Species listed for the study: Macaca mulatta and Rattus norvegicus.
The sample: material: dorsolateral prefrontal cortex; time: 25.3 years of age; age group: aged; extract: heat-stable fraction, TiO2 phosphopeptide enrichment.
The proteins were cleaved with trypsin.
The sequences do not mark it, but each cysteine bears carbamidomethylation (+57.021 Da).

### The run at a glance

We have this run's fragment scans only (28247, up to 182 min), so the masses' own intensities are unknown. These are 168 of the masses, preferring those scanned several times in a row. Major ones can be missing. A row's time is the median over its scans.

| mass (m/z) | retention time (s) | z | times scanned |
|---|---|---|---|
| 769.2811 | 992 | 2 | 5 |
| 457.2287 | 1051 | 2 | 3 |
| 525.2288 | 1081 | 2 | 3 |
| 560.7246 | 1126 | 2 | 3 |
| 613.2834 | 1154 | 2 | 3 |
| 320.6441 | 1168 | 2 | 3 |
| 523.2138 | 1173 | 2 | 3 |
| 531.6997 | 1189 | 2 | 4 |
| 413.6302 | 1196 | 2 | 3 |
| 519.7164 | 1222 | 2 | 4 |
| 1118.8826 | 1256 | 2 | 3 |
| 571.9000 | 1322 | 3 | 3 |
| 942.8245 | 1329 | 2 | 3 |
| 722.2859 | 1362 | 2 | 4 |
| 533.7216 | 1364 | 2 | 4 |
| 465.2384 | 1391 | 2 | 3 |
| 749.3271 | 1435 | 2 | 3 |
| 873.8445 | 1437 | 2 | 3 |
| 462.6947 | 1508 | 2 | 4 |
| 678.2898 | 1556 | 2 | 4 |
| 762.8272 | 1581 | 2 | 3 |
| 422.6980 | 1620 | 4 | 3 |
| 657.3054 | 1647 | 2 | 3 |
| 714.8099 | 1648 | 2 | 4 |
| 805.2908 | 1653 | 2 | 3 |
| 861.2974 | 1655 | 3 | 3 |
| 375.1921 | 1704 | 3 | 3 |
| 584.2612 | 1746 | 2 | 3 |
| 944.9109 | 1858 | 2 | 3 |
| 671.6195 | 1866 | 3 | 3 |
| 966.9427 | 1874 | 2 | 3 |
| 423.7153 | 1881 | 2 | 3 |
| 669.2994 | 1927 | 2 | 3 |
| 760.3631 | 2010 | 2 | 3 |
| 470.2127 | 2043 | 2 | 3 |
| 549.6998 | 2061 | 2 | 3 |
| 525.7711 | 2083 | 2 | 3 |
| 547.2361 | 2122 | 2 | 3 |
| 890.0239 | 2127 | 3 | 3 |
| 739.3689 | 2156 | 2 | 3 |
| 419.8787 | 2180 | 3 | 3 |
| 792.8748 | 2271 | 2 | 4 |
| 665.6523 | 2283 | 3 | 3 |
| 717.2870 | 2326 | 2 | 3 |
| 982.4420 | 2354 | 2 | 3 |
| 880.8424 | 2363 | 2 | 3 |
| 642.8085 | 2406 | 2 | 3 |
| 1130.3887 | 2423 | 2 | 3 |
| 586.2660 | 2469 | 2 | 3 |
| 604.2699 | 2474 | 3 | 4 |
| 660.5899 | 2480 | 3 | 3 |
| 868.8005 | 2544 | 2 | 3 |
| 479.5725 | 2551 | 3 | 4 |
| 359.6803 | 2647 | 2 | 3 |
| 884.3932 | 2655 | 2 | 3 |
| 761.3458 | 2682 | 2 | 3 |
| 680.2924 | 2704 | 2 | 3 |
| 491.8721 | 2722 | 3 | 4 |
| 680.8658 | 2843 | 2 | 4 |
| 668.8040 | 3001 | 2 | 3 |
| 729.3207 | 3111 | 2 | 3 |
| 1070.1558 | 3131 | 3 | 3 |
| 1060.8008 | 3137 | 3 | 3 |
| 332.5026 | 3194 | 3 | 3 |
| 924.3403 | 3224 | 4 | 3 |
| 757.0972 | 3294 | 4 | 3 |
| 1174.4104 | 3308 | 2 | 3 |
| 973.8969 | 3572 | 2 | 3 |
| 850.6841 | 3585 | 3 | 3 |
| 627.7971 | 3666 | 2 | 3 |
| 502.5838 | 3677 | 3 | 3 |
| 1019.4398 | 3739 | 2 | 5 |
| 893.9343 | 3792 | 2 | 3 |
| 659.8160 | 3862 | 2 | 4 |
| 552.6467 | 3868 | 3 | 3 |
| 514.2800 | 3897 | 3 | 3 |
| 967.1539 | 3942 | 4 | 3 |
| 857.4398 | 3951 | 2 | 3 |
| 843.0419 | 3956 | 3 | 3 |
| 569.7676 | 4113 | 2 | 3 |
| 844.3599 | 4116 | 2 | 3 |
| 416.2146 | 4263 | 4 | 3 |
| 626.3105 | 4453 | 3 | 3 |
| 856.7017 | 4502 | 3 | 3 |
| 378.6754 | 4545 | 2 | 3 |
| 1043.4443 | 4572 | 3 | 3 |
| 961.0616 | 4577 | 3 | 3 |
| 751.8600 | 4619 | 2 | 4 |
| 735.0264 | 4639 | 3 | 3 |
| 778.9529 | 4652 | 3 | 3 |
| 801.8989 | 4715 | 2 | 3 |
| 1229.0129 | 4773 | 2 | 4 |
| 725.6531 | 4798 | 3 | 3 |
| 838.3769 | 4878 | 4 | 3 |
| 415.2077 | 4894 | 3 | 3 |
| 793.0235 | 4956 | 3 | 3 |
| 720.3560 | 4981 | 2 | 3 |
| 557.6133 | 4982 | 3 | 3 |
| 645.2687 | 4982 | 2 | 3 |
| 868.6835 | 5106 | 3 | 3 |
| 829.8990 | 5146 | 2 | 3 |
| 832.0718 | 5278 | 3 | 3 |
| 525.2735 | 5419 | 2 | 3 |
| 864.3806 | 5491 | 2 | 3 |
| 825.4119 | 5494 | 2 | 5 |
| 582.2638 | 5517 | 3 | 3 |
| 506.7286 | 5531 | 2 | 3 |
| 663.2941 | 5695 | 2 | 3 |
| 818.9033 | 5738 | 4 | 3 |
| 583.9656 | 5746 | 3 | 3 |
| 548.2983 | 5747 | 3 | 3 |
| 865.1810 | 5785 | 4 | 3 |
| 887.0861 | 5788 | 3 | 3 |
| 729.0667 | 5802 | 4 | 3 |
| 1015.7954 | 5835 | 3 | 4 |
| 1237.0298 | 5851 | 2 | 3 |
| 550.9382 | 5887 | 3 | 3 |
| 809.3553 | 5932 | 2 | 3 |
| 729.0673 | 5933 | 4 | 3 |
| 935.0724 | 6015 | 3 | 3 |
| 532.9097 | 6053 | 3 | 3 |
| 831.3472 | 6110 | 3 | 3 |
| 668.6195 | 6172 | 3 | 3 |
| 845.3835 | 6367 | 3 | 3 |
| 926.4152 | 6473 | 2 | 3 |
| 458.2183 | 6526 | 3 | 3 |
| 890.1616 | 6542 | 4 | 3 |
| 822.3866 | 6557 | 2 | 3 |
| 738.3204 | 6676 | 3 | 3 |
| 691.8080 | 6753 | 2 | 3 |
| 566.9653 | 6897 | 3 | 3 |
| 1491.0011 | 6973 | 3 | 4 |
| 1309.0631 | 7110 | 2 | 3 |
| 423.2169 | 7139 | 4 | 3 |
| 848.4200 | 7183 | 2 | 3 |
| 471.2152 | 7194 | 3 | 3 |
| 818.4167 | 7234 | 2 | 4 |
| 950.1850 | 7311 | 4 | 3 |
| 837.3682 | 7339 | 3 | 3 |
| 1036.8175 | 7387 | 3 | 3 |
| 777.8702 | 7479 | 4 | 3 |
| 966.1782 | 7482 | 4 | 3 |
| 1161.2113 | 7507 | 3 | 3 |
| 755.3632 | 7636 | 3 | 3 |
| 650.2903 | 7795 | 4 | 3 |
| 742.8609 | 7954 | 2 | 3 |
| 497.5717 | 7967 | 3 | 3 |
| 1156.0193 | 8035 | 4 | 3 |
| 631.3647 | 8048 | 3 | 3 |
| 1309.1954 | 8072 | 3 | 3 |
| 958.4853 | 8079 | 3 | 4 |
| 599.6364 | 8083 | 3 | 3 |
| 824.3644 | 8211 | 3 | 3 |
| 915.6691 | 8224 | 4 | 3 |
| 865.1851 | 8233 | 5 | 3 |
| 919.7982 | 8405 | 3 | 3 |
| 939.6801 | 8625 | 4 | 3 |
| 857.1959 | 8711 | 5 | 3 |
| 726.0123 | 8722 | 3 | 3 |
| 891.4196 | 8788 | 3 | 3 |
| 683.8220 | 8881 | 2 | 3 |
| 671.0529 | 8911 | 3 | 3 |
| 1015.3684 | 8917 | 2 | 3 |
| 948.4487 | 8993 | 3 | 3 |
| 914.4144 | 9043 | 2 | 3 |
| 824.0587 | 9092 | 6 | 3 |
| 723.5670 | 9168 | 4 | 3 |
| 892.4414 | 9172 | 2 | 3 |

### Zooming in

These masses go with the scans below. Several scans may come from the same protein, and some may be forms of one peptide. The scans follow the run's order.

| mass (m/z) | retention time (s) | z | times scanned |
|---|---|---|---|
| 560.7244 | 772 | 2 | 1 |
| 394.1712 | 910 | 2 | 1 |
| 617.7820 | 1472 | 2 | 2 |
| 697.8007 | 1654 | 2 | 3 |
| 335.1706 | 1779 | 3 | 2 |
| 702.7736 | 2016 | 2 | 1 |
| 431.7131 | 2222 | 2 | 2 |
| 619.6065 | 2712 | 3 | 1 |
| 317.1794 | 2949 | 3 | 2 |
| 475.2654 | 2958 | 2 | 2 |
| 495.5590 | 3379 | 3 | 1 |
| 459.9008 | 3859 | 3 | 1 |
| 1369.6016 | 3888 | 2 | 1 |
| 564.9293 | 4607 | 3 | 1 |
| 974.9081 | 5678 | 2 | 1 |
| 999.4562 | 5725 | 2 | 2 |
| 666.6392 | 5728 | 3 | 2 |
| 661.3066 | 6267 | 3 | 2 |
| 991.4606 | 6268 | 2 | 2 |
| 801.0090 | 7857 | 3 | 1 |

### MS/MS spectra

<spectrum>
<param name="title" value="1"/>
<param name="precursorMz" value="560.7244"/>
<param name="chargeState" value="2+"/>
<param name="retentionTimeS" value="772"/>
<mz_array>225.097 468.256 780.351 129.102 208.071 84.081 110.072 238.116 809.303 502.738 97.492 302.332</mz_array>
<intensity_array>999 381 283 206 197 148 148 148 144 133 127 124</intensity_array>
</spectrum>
Ions assigned: imm K-NH3 (84.081), imm H (110.072), y1-H2O (129.102), b2 (225.097), y4 (468.256), y7 (809.303)
Leading candidate: SHSSSS[Phospho]PHSK
Assignment confidence: toss-up, 45%
Not ruled out: SHS[Phospho]SSSPHSK (long shot, 20%); SHSS[Phospho]SSPHSK (long shot, 20%); SHSSS[Phospho]SPHSK (long shot, 5%)
The fragments leave the site open.
From: Serine/arginine repetitive matrix 2 (SRRM2, A0A1D5RIX1)

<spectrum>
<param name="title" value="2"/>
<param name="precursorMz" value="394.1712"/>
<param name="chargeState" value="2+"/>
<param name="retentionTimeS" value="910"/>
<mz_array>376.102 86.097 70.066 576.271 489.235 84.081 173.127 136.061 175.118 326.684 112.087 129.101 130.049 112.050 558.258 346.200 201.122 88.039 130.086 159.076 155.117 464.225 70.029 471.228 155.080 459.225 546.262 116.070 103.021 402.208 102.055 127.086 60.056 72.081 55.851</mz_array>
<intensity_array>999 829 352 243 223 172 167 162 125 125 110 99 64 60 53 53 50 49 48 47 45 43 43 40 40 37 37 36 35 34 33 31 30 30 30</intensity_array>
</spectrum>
Ions assigned: -
Leading candidate: no reliable match

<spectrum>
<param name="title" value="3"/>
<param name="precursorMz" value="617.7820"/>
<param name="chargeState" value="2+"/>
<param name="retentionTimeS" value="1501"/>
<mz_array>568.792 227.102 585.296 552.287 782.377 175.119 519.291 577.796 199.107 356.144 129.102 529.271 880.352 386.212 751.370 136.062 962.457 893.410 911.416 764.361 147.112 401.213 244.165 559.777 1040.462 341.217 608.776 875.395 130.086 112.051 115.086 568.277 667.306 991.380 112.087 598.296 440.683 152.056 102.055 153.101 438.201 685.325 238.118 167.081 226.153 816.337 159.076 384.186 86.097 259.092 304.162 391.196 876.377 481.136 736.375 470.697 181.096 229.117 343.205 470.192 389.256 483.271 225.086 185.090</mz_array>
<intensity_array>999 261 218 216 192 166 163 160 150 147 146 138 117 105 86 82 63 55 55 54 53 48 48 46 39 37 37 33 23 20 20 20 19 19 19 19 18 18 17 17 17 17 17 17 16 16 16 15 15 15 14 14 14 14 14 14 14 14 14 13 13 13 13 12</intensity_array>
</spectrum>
Ions assigned: imm E (102.055), imm R-NH3 (112.087), b2 (159.076), int(PS-H2O) (167.081), y1 (175.119), int(PS) (185.090), int(PE-CO) (199.107), int(PE) (227.102), y2 (304.162), y3-NH3 (384.186), b4 (386.212), y3 (401.213), b5 (483.271), b6-H3PO4 (552.287), y5-NH3 (568.277), p-H3PO4 2+ (568.792), y5 (585.296), p-H2O 2+ (608.776), b8-H3PO4 (736.375), y7-H3PO4 (751.370), b8-H2O (816.337), b10-H3PO4 (962.457)
Leading candidate: SAARPS[Phospho]PSPER
Assignment confidence: near certain, 99%
From: Serine/arginine repetitive matrix 2 (SRRM2, A0A1D5RIX1)

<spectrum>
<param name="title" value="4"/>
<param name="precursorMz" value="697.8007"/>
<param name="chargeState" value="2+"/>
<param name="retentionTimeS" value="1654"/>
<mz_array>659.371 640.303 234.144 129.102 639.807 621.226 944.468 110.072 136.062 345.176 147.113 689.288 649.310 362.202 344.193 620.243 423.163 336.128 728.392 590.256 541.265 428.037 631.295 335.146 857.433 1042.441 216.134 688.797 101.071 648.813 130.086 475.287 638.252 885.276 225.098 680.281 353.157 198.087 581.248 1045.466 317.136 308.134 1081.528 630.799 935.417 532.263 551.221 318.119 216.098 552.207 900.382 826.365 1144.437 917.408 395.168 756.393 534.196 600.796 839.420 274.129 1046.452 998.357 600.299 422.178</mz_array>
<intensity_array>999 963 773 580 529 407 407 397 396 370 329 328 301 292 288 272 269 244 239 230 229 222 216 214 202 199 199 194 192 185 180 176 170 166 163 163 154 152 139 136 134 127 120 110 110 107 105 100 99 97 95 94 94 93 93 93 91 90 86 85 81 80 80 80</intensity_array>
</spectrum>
Ions assigned: a1 (101.071), imm H (110.072), y1-H2O (129.102), y1-NH3 (130.086), y1 (147.113), b2-H2O (198.087), b2 (216.098), y2-H2O (216.134), int(SH) (225.098), y2 (234.144), b3-H2O (335.146), b3-NH3 (336.128), y3-H2O (344.193), y3-NH3 (345.176), b3 (353.157), y3 (362.202), b4-H2O (422.178), b4-NH3 (423.163), y4 (475.287), y10-H3PO4 2+ (541.265), b5-H2O (551.221), b5-NH3 (552.207), y10-H2O 2+ (581.248), y10 2+ (590.256), b6-H3PO4 (638.252), p-H3PO4 2+ (648.813), y6 (659.371), p-H2O 2+ (688.797), p-NH3 2+ (689.288), y7-H3PO4 (728.392), y7 (826.365), y8-H3PO4 (857.433), b9-H3PO4 (935.417), y9-H3PO4 (944.468), y9 (1042.441), y10-H3PO4 (1081.528), b10-NH3 (1144.437)
Leading candidate: QSHSES[Phospho]PSLQSK
Assignment confidence: near certain, 99%
From: Serine/arginine repetitive matrix 2 (SRRM2, A0A1D5RIX1)

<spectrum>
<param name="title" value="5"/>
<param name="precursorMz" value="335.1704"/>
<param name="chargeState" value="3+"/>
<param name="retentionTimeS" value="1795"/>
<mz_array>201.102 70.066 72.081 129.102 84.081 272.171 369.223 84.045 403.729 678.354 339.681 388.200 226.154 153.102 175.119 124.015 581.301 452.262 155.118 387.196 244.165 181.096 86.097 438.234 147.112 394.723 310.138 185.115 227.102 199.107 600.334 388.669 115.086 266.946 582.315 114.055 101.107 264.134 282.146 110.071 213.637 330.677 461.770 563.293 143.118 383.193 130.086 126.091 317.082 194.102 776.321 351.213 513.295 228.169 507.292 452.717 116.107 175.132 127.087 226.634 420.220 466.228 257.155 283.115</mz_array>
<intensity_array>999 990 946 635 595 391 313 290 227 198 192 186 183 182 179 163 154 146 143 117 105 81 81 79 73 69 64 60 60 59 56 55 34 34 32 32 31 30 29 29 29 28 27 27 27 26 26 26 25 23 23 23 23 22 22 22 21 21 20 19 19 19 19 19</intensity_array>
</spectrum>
Ions assigned: imm P (70.066), imm V (72.081), imm E-H2O (84.045), imm K-NH3 (84.081), imm K (101.107), y1 (175.119), y3 2+ (185.115), int(PE-CO) (199.107), int(KP) (226.154), y4-H3PO4 2+ (226.634), int(PE) (227.102), b2 (228.169), y2 (272.171), y6-H3PO4 2+ (339.681), y3-H2O (351.213), y3 (369.223), y6 2+ (388.669), y7-H3PO4 2+ (403.729), y4-H3PO4 (452.262), y7 2+ (452.717), y5-H3PO4 (581.301), y6-H3PO4 (678.354)
Leading candidate: VKPET[Phospho]PPR
Assignment confidence: near certain, 99%
From: Serine/arginine repetitive matrix 2 (SRRM2, A0A1D5RIX1)

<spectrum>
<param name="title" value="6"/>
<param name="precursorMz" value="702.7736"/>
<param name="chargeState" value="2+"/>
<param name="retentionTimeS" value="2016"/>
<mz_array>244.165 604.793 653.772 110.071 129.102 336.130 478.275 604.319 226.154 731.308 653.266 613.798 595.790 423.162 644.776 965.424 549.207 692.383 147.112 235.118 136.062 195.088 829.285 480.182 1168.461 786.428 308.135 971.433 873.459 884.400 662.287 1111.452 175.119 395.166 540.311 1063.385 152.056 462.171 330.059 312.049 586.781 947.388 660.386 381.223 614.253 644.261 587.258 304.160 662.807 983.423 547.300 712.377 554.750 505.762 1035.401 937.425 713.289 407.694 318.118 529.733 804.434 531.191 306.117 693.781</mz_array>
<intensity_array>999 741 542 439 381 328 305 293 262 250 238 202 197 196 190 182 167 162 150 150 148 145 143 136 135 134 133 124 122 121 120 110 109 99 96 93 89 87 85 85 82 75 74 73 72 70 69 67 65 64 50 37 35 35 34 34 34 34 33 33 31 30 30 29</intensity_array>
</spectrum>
Ions assigned: imm H (110.071), y1-H2O (129.102), y1 (147.112), y2-H2O (226.154), int(PH) (235.118), y2 (244.165), a3 (308.135), b3-H2O (318.118), b3 (336.130), y3 (381.223), a4 (395.166), b4 (423.162), b5-H2O (462.171), y4 (478.275), b5 (480.182), y5-H3PO4 (547.300), b6-H3PO4 (549.207), y10-H3PO4 2+ (554.750), y6-H3PO4 (660.386), b7-H3PO4 (662.287), b8-H3PO4 (829.285), y8-H3PO4 (884.400), y9-H3PO4 (971.433)
Leading candidate: [Gln->pyro-Glu]-QSHSGS[Phospho]IS[Phospho]PHPK
Assignment confidence: very likely, 95%
Not ruled out: [Gln->pyro-Glu]-QSHS[Phospho]GSIS[Phospho]PHPK (long shot, 5%)
The fragments leave the site open.
From: Serine/arginine repetitive matrix 2 (SRRM2, A0A1D5RIX1)

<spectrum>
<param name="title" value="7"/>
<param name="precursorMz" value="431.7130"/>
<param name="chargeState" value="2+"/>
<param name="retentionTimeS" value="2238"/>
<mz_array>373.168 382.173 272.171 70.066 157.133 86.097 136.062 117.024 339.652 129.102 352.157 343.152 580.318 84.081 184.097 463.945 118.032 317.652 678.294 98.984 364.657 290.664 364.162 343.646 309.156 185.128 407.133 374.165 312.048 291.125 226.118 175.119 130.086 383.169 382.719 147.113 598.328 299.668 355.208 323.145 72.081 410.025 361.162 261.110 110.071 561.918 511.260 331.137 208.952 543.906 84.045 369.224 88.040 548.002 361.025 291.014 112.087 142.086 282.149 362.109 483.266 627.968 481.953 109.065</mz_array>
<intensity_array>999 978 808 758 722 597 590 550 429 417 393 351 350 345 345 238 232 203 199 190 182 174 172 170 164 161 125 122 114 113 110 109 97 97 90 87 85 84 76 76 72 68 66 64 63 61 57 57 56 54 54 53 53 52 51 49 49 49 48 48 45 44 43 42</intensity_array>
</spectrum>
Ions assigned: imm P (70.066), imm Q-NH3 (84.045), imm L/I (86.097), imm R-NH3 (112.087), a2 (157.133), y1 (175.119), b2 (185.128), y2 (272.171), y5-H3PO4 2+ (290.664), y4 2+ (291.125), y5-NH3 2+ (331.137), y5 2+ (339.652), y3-H3PO4 (355.208), int(PQT[Phospho]) (407.133), y4-H3PO4 (483.266), y5-H3PO4 (580.318), y5 (678.294)
Leading candidate: ALPQT[Phospho]PR
Assignment confidence: near certain, 99%
From: Serine/arginine repetitive matrix 2 (SRRM2, A0A1D5RIX1)

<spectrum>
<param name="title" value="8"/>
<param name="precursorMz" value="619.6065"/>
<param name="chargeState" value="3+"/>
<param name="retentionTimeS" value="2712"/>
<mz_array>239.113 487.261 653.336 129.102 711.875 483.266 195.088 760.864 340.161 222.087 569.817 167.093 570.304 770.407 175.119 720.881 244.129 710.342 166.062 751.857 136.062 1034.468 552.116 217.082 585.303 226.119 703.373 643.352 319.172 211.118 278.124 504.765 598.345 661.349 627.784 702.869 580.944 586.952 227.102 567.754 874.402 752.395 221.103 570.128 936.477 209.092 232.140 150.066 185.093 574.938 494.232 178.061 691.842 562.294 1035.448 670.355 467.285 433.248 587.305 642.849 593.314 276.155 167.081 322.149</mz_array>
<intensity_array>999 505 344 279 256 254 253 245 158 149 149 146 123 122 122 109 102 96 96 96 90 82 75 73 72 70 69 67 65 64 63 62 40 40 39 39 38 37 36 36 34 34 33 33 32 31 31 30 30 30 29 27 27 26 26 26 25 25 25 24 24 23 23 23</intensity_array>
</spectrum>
Ions assigned: y1 (175.119), a2 (211.118), b2-H2O (221.103), y2 (232.140), b2 (239.113), y3 (319.172), b3-H2O (322.149), b3 (340.161), y5 (487.261), b5-H2O (494.232), b10-H3PO4 2+ (504.765), y11-H3PO4 2+ (567.754), p-H3PO4 3+ (586.952), y7-H3PO4 (653.336), y14-H3PO4 2+ (710.342), y15-H3PO4 2+ (760.864)
Leading candidate: THTTALTGRS[Phospho]PS[Phospho]PASGR
Assignment confidence: very likely, 85%
Not ruled out: THTT[Phospho]ALTGRSPS[Phospho]PASGR (long shot, 5%)
The fragments leave the site open.
From: Serine/arginine repetitive matrix 2 (SRRM2, A0A1D5RIX1)

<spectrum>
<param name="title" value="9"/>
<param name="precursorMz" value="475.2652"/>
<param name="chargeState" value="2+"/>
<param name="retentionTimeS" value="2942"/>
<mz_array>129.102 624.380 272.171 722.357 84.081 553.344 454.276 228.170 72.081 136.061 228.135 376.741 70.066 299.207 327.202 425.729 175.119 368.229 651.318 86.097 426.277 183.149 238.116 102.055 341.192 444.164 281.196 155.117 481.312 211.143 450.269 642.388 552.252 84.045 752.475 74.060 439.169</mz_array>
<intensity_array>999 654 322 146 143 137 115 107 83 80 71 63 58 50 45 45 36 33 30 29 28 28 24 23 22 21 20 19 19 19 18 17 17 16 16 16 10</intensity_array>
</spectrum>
Ions assigned: imm P (70.066), imm V (72.081), imm K-NH3 (84.081), imm L/I (86.097), y1 (175.119), b2-NH3 (211.143), b2 (228.170), y2 (272.171), b3-H2O (281.196), b3 (299.207), y3-H3PO4 (341.192), y7-H3PO4 2+ (376.741), y7 2+ (425.729), p-H3PO4 2+ (426.277), y3 (439.169), y4-H3PO4 (454.276), y4 (552.252), y5-H3PO4 (553.344), y6-H3PO4 (624.380), y5 (651.318), y6 (722.357), y7-H3PO4 (752.475)
Leading candidate: VKAVIS[Phospho]PR
Assignment confidence: near certain, 99%
From: Serine/arginine repetitive matrix 2 (SRRM2, A0A1D5RIX1)

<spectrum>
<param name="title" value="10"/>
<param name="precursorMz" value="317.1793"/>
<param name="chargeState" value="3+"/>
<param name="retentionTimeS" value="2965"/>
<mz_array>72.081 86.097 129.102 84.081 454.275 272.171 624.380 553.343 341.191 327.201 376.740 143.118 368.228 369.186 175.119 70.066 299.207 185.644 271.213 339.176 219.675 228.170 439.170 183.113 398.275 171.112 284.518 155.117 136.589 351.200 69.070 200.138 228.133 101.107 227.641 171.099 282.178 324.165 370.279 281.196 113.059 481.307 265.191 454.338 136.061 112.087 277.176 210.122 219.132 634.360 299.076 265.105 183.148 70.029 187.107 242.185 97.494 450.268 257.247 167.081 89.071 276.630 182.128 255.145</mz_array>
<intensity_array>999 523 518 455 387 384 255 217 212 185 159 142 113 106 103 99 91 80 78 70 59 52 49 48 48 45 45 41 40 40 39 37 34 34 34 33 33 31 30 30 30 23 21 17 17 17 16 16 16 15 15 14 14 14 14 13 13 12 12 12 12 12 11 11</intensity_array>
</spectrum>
The same neutral mass as scan 9, at another charge and at about the same time. The peaks in common include scan 9's b2, b3, y1, y2 and y3.
Ions assigned: imm P (70.066), imm V (72.081), imm K-NH3 (84.081), imm L/I (86.097), imm K (101.107), imm R-NH3 (112.087), y2 2+ (136.589), int(AV-CO) (143.118), y3-H3PO4 2+ (171.099), int(AV) (171.112), y1 (175.119), int(KA) (200.138), y4-H3PO4 2+ (227.641), b2 (228.170), y2-NH3 (255.145), a3 (271.213), y2 (272.171), y4 2+ (276.630), y5-H3PO4 2+ (277.176), b3-H2O (281.196), b3-NH3 (282.178), p-H3PO4 3+ (284.518), b3 (299.207), y3-H3PO4 (341.191), a4 (370.279), y7-H3PO4 2+ (376.740), b4 (398.275), y3 (439.170), y4-H3PO4 (454.275), y5-H3PO4 (553.343), y6-H3PO4 (624.380)
Leading candidate: VKAVIS[Phospho]PR
Assignment confidence: near certain, 99%
From: Serine/arginine repetitive matrix 2 (SRRM2, A0A1D5RIX1)

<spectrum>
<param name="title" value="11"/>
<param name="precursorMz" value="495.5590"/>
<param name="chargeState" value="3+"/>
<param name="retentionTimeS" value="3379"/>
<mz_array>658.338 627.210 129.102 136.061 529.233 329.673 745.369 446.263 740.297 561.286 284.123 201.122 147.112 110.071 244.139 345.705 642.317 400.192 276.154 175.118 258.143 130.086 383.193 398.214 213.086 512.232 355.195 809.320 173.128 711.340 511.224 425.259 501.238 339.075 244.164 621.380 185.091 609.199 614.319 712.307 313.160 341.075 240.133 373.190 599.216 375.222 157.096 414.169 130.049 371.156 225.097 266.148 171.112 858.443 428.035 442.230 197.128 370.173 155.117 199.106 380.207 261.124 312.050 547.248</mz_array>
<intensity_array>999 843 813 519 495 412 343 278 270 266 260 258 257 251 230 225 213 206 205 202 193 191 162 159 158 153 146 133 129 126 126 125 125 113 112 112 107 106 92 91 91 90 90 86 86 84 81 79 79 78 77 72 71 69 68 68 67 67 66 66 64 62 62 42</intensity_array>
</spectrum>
Ions assigned: y1-H2O (129.102), y1-NH3 (130.086), y1 (147.112), int(SP-CO) (157.096), int(AV) (171.112), int(LS-CO) (173.128), int(SP) (185.091), int(LS) (201.122), int(PD) (213.086), b2 (244.139), y2-H2O (258.143), y2 (276.154), int(PDA) (284.123), b3-H3PO4 (313.160), y6 2+ (329.673), int(SPDA) (371.156), y7 2+ (373.190), y3 (375.222), int(PDAV) (383.193), b4-H3PO4 (400.192), b7 2+ (414.169), y4 (446.263), int(PDAVE) (512.232), b5-H3PO4 (529.233), y5 (561.286), a5 (599.216), b5-H2O (609.199), b5 (627.210), b6-H3PO4 (642.317), y6 (658.338), b6 (740.297), y7 (745.369), b7-H2O (809.320)
Leading candidate: RSS[Phospho]SELSPDAVEK
Assignment confidence: likely, 80%
Not ruled out: RSSS[Phospho]ELSPDAVEK (long shot, 10%); RS[Phospho]SSELSPDAVEK (long shot, 5%)
The fragments leave the site open.
From: Serine/arginine repetitive matrix 2 (SRRM2, A0A1D5RIX1)

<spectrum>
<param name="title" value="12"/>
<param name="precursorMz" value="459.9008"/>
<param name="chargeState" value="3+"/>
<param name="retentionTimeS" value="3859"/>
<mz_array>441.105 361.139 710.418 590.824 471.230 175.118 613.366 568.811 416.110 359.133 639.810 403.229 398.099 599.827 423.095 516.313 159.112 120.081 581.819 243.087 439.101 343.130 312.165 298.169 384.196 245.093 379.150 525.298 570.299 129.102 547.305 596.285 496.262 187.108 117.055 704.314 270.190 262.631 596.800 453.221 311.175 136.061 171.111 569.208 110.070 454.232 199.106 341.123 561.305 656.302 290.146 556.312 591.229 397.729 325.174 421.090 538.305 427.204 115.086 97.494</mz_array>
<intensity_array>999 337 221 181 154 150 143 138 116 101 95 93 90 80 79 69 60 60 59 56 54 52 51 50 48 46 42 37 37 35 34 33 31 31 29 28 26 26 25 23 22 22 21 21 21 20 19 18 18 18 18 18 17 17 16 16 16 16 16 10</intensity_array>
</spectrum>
Ions assigned: a2 (159.112), y1 (175.118), b2 (187.108), y2 (290.146), y3 (403.229), y4 (516.313), y10-H3PO4 2+ (547.305), b6-H3PO4 (570.299), y11-H3PO4 2+ (590.824), y5 (613.366), y11 2+ (639.810), y6 (710.418)
Leading candidate: VSGRTS[Phospho]PPLLDR
Assignment confidence: very likely, 90%
Not ruled out: VSGRT[Phospho]SPPLLDR (long shot, 5%)
The fragments leave the site open.
From: Serine/arginine repetitive matrix 2 (SRRM2, A0A1D5RIX1)

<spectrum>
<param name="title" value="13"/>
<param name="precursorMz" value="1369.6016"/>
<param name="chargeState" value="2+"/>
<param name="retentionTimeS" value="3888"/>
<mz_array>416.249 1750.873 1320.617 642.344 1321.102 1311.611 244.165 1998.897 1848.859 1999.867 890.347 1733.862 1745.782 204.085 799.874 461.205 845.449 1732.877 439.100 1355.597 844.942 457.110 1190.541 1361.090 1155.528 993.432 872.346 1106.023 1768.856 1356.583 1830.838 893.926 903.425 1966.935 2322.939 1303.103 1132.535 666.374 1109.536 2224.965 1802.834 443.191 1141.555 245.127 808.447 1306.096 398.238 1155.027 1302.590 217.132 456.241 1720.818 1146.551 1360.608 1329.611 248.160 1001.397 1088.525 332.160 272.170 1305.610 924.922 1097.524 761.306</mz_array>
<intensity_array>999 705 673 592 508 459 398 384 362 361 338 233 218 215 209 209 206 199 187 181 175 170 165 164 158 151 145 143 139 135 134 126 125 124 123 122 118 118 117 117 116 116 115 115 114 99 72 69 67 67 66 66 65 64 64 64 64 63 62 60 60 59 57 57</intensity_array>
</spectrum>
Ions assigned: int(PF-CO) (217.132), int(PF) (245.127), y2 (248.160), int(PFS) (332.160), y4-H2O (398.238), y4 (416.249), int(PFSE) (461.205), y6 (642.344), b8 (761.306), b9-H2O (872.346), b9 (890.347), y17 2+ (924.922), y9 (993.432), y21-H3PO4 2+ (1106.023), y22-H3PO4 2+ (1141.555), y21 2+ (1155.027), y21 2+ isotope (1155.528), y22 2+ (1190.541), p-H3PO4 2+ (1320.617), p-H2O 2+ (1360.608), p-NH3 2+ (1361.090), b17 (1745.782), y17-H3PO4 (1750.873), y17-H2O (1830.838), y17 (1848.859), y19-H3PO4 (1966.935), b20-H3PO4 (1998.897), b22-H3PO4 (2224.965), b22 (2322.939)
Leading candidate: GEGDAPFSEPGTTNTQRPSS[Phospho]PEPATK
Assignment confidence: very likely, 85%
Not ruled out: anything else (long shot, 15%)
From: Serine/arginine repetitive matrix 2 (SRRM2, A0A1D5RIX1)

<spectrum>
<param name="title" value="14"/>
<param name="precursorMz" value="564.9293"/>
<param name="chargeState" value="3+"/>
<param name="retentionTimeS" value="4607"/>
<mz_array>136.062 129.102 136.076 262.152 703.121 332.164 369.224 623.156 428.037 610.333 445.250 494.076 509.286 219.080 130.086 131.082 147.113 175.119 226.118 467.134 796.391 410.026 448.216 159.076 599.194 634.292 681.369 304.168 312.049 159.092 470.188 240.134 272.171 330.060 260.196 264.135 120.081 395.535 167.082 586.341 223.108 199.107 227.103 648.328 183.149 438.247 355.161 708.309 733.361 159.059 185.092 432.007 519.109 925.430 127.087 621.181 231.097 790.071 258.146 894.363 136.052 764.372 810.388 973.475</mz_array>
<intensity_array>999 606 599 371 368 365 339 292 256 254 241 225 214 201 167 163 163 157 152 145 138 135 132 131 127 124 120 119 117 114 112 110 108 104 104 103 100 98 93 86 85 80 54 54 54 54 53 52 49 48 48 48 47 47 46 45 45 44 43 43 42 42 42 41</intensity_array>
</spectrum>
Ions assigned: y1 (175.119), b2 (219.080), y2 (272.171), a3 (304.168), b3 (332.164), int(PQE) (355.161), y3 (369.224), y4-H3PO4 (438.247), b4 (445.250), int(PQED) (470.188), y5-H3PO4 (509.286), y6-H3PO4 (610.333), y7-H3PO4 (681.369), y6 (708.309), y8-H3PO4 (796.391), y8 (894.363), y9-H3PO4 (925.430)
Leading candidate: M[Oxidation]ALLPQEDATAS[Phospho]PPR
Assignment confidence: near certain, 99%
From: Serine/arginine repetitive matrix 2 (SRRM2, A0A1D5RIX1)

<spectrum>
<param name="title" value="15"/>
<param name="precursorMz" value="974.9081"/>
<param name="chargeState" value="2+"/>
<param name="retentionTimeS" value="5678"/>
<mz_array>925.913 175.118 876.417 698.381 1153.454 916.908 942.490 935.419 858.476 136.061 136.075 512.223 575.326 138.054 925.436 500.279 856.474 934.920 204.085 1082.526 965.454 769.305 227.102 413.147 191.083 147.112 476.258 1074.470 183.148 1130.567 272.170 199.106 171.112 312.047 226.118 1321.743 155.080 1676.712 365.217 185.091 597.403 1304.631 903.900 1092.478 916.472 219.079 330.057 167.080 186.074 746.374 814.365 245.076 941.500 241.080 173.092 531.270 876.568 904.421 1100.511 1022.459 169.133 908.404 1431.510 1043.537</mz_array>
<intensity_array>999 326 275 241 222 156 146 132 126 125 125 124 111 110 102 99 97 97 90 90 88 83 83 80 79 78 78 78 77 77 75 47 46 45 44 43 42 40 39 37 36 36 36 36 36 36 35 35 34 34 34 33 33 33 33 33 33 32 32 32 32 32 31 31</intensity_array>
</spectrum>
Ions assigned: y1 (175.118), a2 (191.083), b2 (219.079), y4 (500.279), y6 (698.381), b6 (769.305), p-H3PO4 2+ (925.913), y10-H3PO4 (1082.526), b10-H3PO4 (1153.454), b12-H2O (1431.510), b15-H3PO4 (1676.712)
Leading candidate: MSCFSRPSMS[Phospho]PTPLDR
Assignment confidence: likely, 80%
Not ruled out: MSCFSRPS[Phospho]MSPTPLDR (long shot, 10%)
The fragments leave the site open.
From: Serine/arginine repetitive matrix 2 (SRRM2, A0A1D5RIX1)

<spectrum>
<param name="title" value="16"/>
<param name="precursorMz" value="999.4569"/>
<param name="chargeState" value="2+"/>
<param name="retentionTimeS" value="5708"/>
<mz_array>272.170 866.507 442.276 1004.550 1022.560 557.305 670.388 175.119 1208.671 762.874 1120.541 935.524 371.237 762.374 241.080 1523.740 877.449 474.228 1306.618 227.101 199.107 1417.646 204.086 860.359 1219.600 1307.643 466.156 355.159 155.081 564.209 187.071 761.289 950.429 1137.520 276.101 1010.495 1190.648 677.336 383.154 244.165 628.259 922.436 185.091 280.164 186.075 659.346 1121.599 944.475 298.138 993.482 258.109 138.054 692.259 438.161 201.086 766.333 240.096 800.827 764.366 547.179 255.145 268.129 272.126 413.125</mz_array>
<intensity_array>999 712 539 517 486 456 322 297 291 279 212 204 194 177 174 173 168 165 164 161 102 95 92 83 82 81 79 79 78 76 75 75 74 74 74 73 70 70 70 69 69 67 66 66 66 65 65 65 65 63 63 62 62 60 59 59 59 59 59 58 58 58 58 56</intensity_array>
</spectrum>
Ions assigned: y1 (175.119), int(DA) (187.071), y2-NH3 (255.145), y2 (272.170), b3 (276.101), y3 (371.237), y4 (442.276), b6-NH3 (547.179), y5 (557.305), b6 (564.209), y6 (670.388), b7 (692.259), b8-H2O (761.289), b9-H2O (860.359), y8 (866.507), y9-H3PO4 (935.524), y10-H3PO4 (1022.560), y10 (1120.541), y12-H3PO4 (1208.671), y11 (1219.600), y12 (1306.618), y13-NH3 (1417.646)
Leading candidate: AGM[Oxidation]SSNQSVSS[Phospho]PVLDAVPR
Assignment confidence: near certain, 98%
From: Serine/arginine repetitive matrix 2 (SRRM2, A0A1D5RIX1)

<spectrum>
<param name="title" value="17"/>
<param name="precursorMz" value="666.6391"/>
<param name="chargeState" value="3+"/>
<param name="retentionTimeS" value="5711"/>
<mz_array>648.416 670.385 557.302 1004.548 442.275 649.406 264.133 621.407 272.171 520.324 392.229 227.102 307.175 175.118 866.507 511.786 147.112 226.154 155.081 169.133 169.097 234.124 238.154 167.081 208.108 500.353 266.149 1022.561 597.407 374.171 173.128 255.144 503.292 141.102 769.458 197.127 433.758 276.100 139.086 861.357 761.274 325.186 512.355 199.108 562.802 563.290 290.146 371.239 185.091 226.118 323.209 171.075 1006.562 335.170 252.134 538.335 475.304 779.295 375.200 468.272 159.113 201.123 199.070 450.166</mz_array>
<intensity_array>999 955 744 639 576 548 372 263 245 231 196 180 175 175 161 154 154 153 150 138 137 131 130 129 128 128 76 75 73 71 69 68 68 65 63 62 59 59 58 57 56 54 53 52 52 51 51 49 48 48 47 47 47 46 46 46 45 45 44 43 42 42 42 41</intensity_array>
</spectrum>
The same neutral mass as scan 16, at another charge and at about the same time. Recurring here: that scan's b3, y1, y2, y3, y4, y5, y6 and y8.
Ions assigned: y1 (175.118), y2-NH3 (255.144), y2 (272.171), b3 (276.100), y3 (371.239), y8 2+ (433.758), y4 (442.275), b5 (450.166), y9-H3PO4 2+ (468.272), y10-H3PO4 2+ (511.786), y5 (557.302), y6 (670.385), y7 (769.458), b8 (779.295), y8 (866.507), y10-H3PO4 (1022.561)
Leading candidate: AGM[Oxidation]SSNQSVSS[Phospho]PVLDAVPR
Assignment confidence: likely, 80%
Not ruled out: AGM[Oxidation]SSNQSVS[Phospho]SPVLDAVPR (long shot, 15%)
The fragments leave the site open.
From: Serine/arginine repetitive matrix 2 (SRRM2, A0A1D5RIX1)

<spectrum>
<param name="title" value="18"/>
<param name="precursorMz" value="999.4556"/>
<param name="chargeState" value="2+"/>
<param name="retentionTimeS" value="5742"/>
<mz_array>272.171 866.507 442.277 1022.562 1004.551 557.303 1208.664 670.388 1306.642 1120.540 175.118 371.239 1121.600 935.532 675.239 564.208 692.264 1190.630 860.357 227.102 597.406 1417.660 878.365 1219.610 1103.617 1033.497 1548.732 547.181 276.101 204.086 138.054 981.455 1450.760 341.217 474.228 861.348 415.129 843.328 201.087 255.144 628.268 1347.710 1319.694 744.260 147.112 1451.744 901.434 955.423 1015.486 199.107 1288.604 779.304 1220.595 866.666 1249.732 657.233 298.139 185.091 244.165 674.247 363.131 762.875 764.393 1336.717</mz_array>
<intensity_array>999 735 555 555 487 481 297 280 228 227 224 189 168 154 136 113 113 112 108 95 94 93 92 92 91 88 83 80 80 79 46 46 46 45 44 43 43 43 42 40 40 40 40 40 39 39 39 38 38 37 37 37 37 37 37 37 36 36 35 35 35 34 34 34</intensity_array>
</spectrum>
The same precursor as scan 16. Shared peaks include that scan's y3, y4, y5, y6, y8, y10, y11 and y12.
Ions assigned: y1 (175.118), y2-NH3 (255.144), y2 (272.171), b3 (276.101), b4 (363.131), y3 (371.239), y4 (442.277), b6-NH3 (547.181), y5 (557.303), b6 (564.208), b7-CH4SO (628.268), y6 (670.388), b7-H2O (674.247), b7-NH3 (675.239), b7 (692.264), b8 (779.304), b9-H2O (860.357), b9-NH3 (861.348), y8 (866.507), b9 (878.365), y9-H3PO4 (935.532), y18-NH3 2+ (955.423), y9-H2O (1015.486), y10-H3PO4 (1022.562), y9 (1033.497), y10 (1120.540), y12-H3PO4 (1208.664), y11 (1219.610), y12 (1306.642), y13-H3PO4 (1336.717), y13-NH3 (1417.660), y14-H3PO4 (1450.760), y14 (1548.732)
Leading candidate: AGM[Oxidation]SSNQSVSS[Phospho]PVLDAVPR
Assignment confidence: near certain, 99%
From: Serine/arginine repetitive matrix 2 (SRRM2, A0A1D5RIX1)

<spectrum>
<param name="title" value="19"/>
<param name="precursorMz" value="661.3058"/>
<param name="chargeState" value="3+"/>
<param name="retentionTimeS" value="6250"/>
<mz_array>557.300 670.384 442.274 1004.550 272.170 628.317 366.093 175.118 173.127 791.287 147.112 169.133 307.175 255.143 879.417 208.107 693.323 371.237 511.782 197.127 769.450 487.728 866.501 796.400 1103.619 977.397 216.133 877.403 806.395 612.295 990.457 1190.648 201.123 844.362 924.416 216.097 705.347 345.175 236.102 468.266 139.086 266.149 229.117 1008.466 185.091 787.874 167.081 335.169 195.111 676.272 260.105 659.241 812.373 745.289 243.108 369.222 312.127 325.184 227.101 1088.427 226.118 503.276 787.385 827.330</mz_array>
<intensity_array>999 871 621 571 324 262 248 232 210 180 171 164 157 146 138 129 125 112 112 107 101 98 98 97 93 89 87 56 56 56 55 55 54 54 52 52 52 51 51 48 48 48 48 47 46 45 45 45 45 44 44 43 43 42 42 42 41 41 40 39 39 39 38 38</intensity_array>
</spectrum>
Relative to scan 18, this peptide measures about 16.00 Da lighter. Shared peaks include that scan's y1, y2, y3, y4, y5, y6 and y8. Moved by the same mass: that scan's b3 to 260.105, b7 to 676.272.
Ions assigned: int(PV-CO) (169.133), y1 (175.118), int(PV) (197.127), int(LD-CO) (201.123), int(QS) (216.097), int(LD) (229.117), int(NQ) (243.108), y2-NH3 (255.143), b3 (260.105), y2 (272.170), y3 (371.237), y4 (442.274), y9-H3PO4 2+ (468.266), y10-H3PO4 2+ (511.782), y5 (557.300), b7-NH3 (659.241), y6 (670.384), b7 (676.272), b8-H2O (745.289), y7 (769.450), b9-H2O (844.362), y8 (866.501)
Leading candidate: AGMSSNQSVSS[Phospho]PVLDAVPR
Assignment confidence: very likely, 90%
Not ruled out: AGMSSNQSVS[Phospho]SPVLDAVPR (long shot, 5%)
The fragments leave the site open.
From: Serine/arginine repetitive matrix 2 (SRRM2, A0A1D5RIX1)

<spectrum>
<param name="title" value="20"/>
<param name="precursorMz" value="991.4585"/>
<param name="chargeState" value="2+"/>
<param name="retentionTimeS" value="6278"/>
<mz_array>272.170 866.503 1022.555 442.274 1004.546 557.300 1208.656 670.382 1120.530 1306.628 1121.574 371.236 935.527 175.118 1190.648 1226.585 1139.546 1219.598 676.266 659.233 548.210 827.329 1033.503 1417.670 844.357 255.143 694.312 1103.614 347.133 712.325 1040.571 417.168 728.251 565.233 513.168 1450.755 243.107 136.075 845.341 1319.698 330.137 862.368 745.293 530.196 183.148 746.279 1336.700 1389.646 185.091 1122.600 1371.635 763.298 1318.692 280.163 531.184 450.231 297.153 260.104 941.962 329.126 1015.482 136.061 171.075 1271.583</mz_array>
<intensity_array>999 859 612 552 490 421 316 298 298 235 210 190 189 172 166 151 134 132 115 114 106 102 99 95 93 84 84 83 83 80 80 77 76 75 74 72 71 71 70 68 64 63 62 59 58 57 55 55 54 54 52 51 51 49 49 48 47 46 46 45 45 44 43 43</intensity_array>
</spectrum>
The same neutral mass as scan 19, in a different charge state and at about the same time. Shared peaks include scan 19's b7, y1, y2, y3, y4, y5, y6 and y8.
Ions assigned: y1 (175.118), int(NQ) (243.107), y2-NH3 (255.143), b3 (260.104), y2 (272.170), b4-H2O (329.126), int(SNQ) (330.137), b4 (347.133), y3 (371.236), int(SSNQ) (417.168), y4 (442.274), b6-H2O (530.196), b6-NH3 (531.184), b6 (548.210), y5 (557.300), y6 (670.382), b7 (676.266), b8-H2O (745.293), b8-NH3 (746.279), b8 (763.298), b9-H2O (844.357), b9-NH3 (845.341), b9 (862.368), y8 (866.503), y9-H3PO4 (935.527), y9-H2O (1015.482), y10-H3PO4 (1022.555), y9 (1033.503), y10 (1120.530), y12-H3PO4 (1208.656), y11 (1219.598), y12 (1306.628), y13-H3PO4 (1336.700), y13-NH3 (1417.670), y14-H3PO4 (1450.755)
Leading candidate: AGMSSNQSVSS[Phospho]PVLDAVPR
Assignment confidence: near certain, 99%
From: Serine/arginine repetitive matrix 2 (SRRM2, A0A1D5RIX1)

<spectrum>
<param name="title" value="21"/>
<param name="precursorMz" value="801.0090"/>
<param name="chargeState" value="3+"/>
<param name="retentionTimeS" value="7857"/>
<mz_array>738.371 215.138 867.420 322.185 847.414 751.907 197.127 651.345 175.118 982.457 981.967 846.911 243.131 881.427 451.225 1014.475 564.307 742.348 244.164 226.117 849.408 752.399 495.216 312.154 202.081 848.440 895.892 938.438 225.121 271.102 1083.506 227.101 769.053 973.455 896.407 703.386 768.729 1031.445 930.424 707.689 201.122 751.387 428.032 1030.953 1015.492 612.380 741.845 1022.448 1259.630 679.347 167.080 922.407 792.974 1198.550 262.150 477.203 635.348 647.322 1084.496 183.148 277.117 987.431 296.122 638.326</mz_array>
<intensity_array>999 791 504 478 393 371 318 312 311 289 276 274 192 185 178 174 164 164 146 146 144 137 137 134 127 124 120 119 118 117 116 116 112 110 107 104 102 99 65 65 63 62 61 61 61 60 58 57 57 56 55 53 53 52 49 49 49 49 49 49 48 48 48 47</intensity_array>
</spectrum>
Ions assigned: y1 (175.118), int(LS) (201.122), int(SN) (202.081), a2 (215.138), b2-H2O (225.121), y3 2+ (226.117), b2 (243.131), int(FE) (277.117), b3-H2O (312.154), y2 (322.185), y3 (451.225), y4 (564.307), y5 (651.345), y6 (738.371), y12-H3PO4 2+ (741.845), y14-H3PO4 2+ (846.911), y14-H3PO4 2+ isotope (847.414), y7-H2O (849.408), y7 (867.420), y14 2+ (895.892), y15-H3PO4 2+ (930.424), y16-H3PO4 2+ (987.431), y8 (1014.475), y17-H3PO4 2+ (1030.953), y9-H3PO4 (1083.506)
Leading candidate: ELSNS[Phospho]PLRENS[Phospho]FESSLEFR
Assignment confidence: near certain, 98%
From: Serine/arginine repetitive matrix 2 (SRRM2, A0A1D5RIX1)

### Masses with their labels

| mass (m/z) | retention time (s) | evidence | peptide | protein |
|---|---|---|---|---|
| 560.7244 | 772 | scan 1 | SHSSSS[Phospho]PHSK (site uncertain) | SRRM2 |
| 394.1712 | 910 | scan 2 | unassigned | - |
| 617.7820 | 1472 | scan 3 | SAARPS[Phospho]PSPER | SRRM2 |
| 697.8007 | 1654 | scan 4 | QSHSES[Phospho]PSLQSK | SRRM2 |
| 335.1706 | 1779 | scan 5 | VKPET[Phospho]PPR | SRRM2 |
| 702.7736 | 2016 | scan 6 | [Gln->pyro-Glu]-QSHSGS[Phospho]IS[Phospho]PHPK (site uncertain) | SRRM2 |
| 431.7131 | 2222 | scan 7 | ALPQT[Phospho]PR | SRRM2 |
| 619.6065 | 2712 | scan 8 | THTTALTGRS[Phospho]PS[Phospho]PASGR (site uncertain) | SRRM2 |
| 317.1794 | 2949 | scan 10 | VKAVIS[Phospho]PR | SRRM2 |
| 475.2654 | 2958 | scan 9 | VKAVIS[Phospho]PR | SRRM2 |
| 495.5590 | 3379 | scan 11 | RSS[Phospho]SELSPDAVEK (site uncertain) | SRRM2 |
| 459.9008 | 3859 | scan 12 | VSGRTS[Phospho]PPLLDR (site uncertain) | SRRM2 |
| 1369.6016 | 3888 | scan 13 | GEGDAPFSEPGTTNTQRPSS[Phospho]PEPATK | SRRM2 |
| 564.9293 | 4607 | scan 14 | M[Oxidation]ALLPQEDATAS[Phospho]PPR | SRRM2 |
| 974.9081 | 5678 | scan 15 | MSCFSRPSMS[Phospho]PTPLDR (site uncertain) | SRRM2 |
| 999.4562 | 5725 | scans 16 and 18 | AGM[Oxidation]SSNQSVSS[Phospho]PVLDAVPR | SRRM2 |
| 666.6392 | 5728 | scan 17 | AGM[Oxidation]SSNQSVSS[Phospho]PVLDAVPR (site uncertain) | SRRM2 |
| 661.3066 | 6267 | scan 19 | AGMSSNQSVSS[Phospho]PVLDAVPR (site uncertain) | SRRM2 |
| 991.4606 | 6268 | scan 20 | AGMSSNQSVSS[Phospho]PVLDAVPR | SRRM2 |
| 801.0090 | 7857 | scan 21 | ELSNS[Phospho]PLRENS[Phospho]FESSLEFR | SRRM2 |

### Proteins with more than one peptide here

- Scans 1, 3, 4, 5, 6, 7, 8, 9, 10, 11, 12, 13, 14, 15, 16, 17, 18, 19, 20 and 21: 15 peptides of Serine/arginine repetitive matrix 2 (SRRM2, A0A1D5RIX1). These scans cover residues 286-302, 304-329, 346-356, 834-843, 919-926, 979-998, 1078-1089, 1168-1182, 1316-1334, 1381-1412, 1488-1494, 2114-2129 and 2393-2404 of its 2752 residues.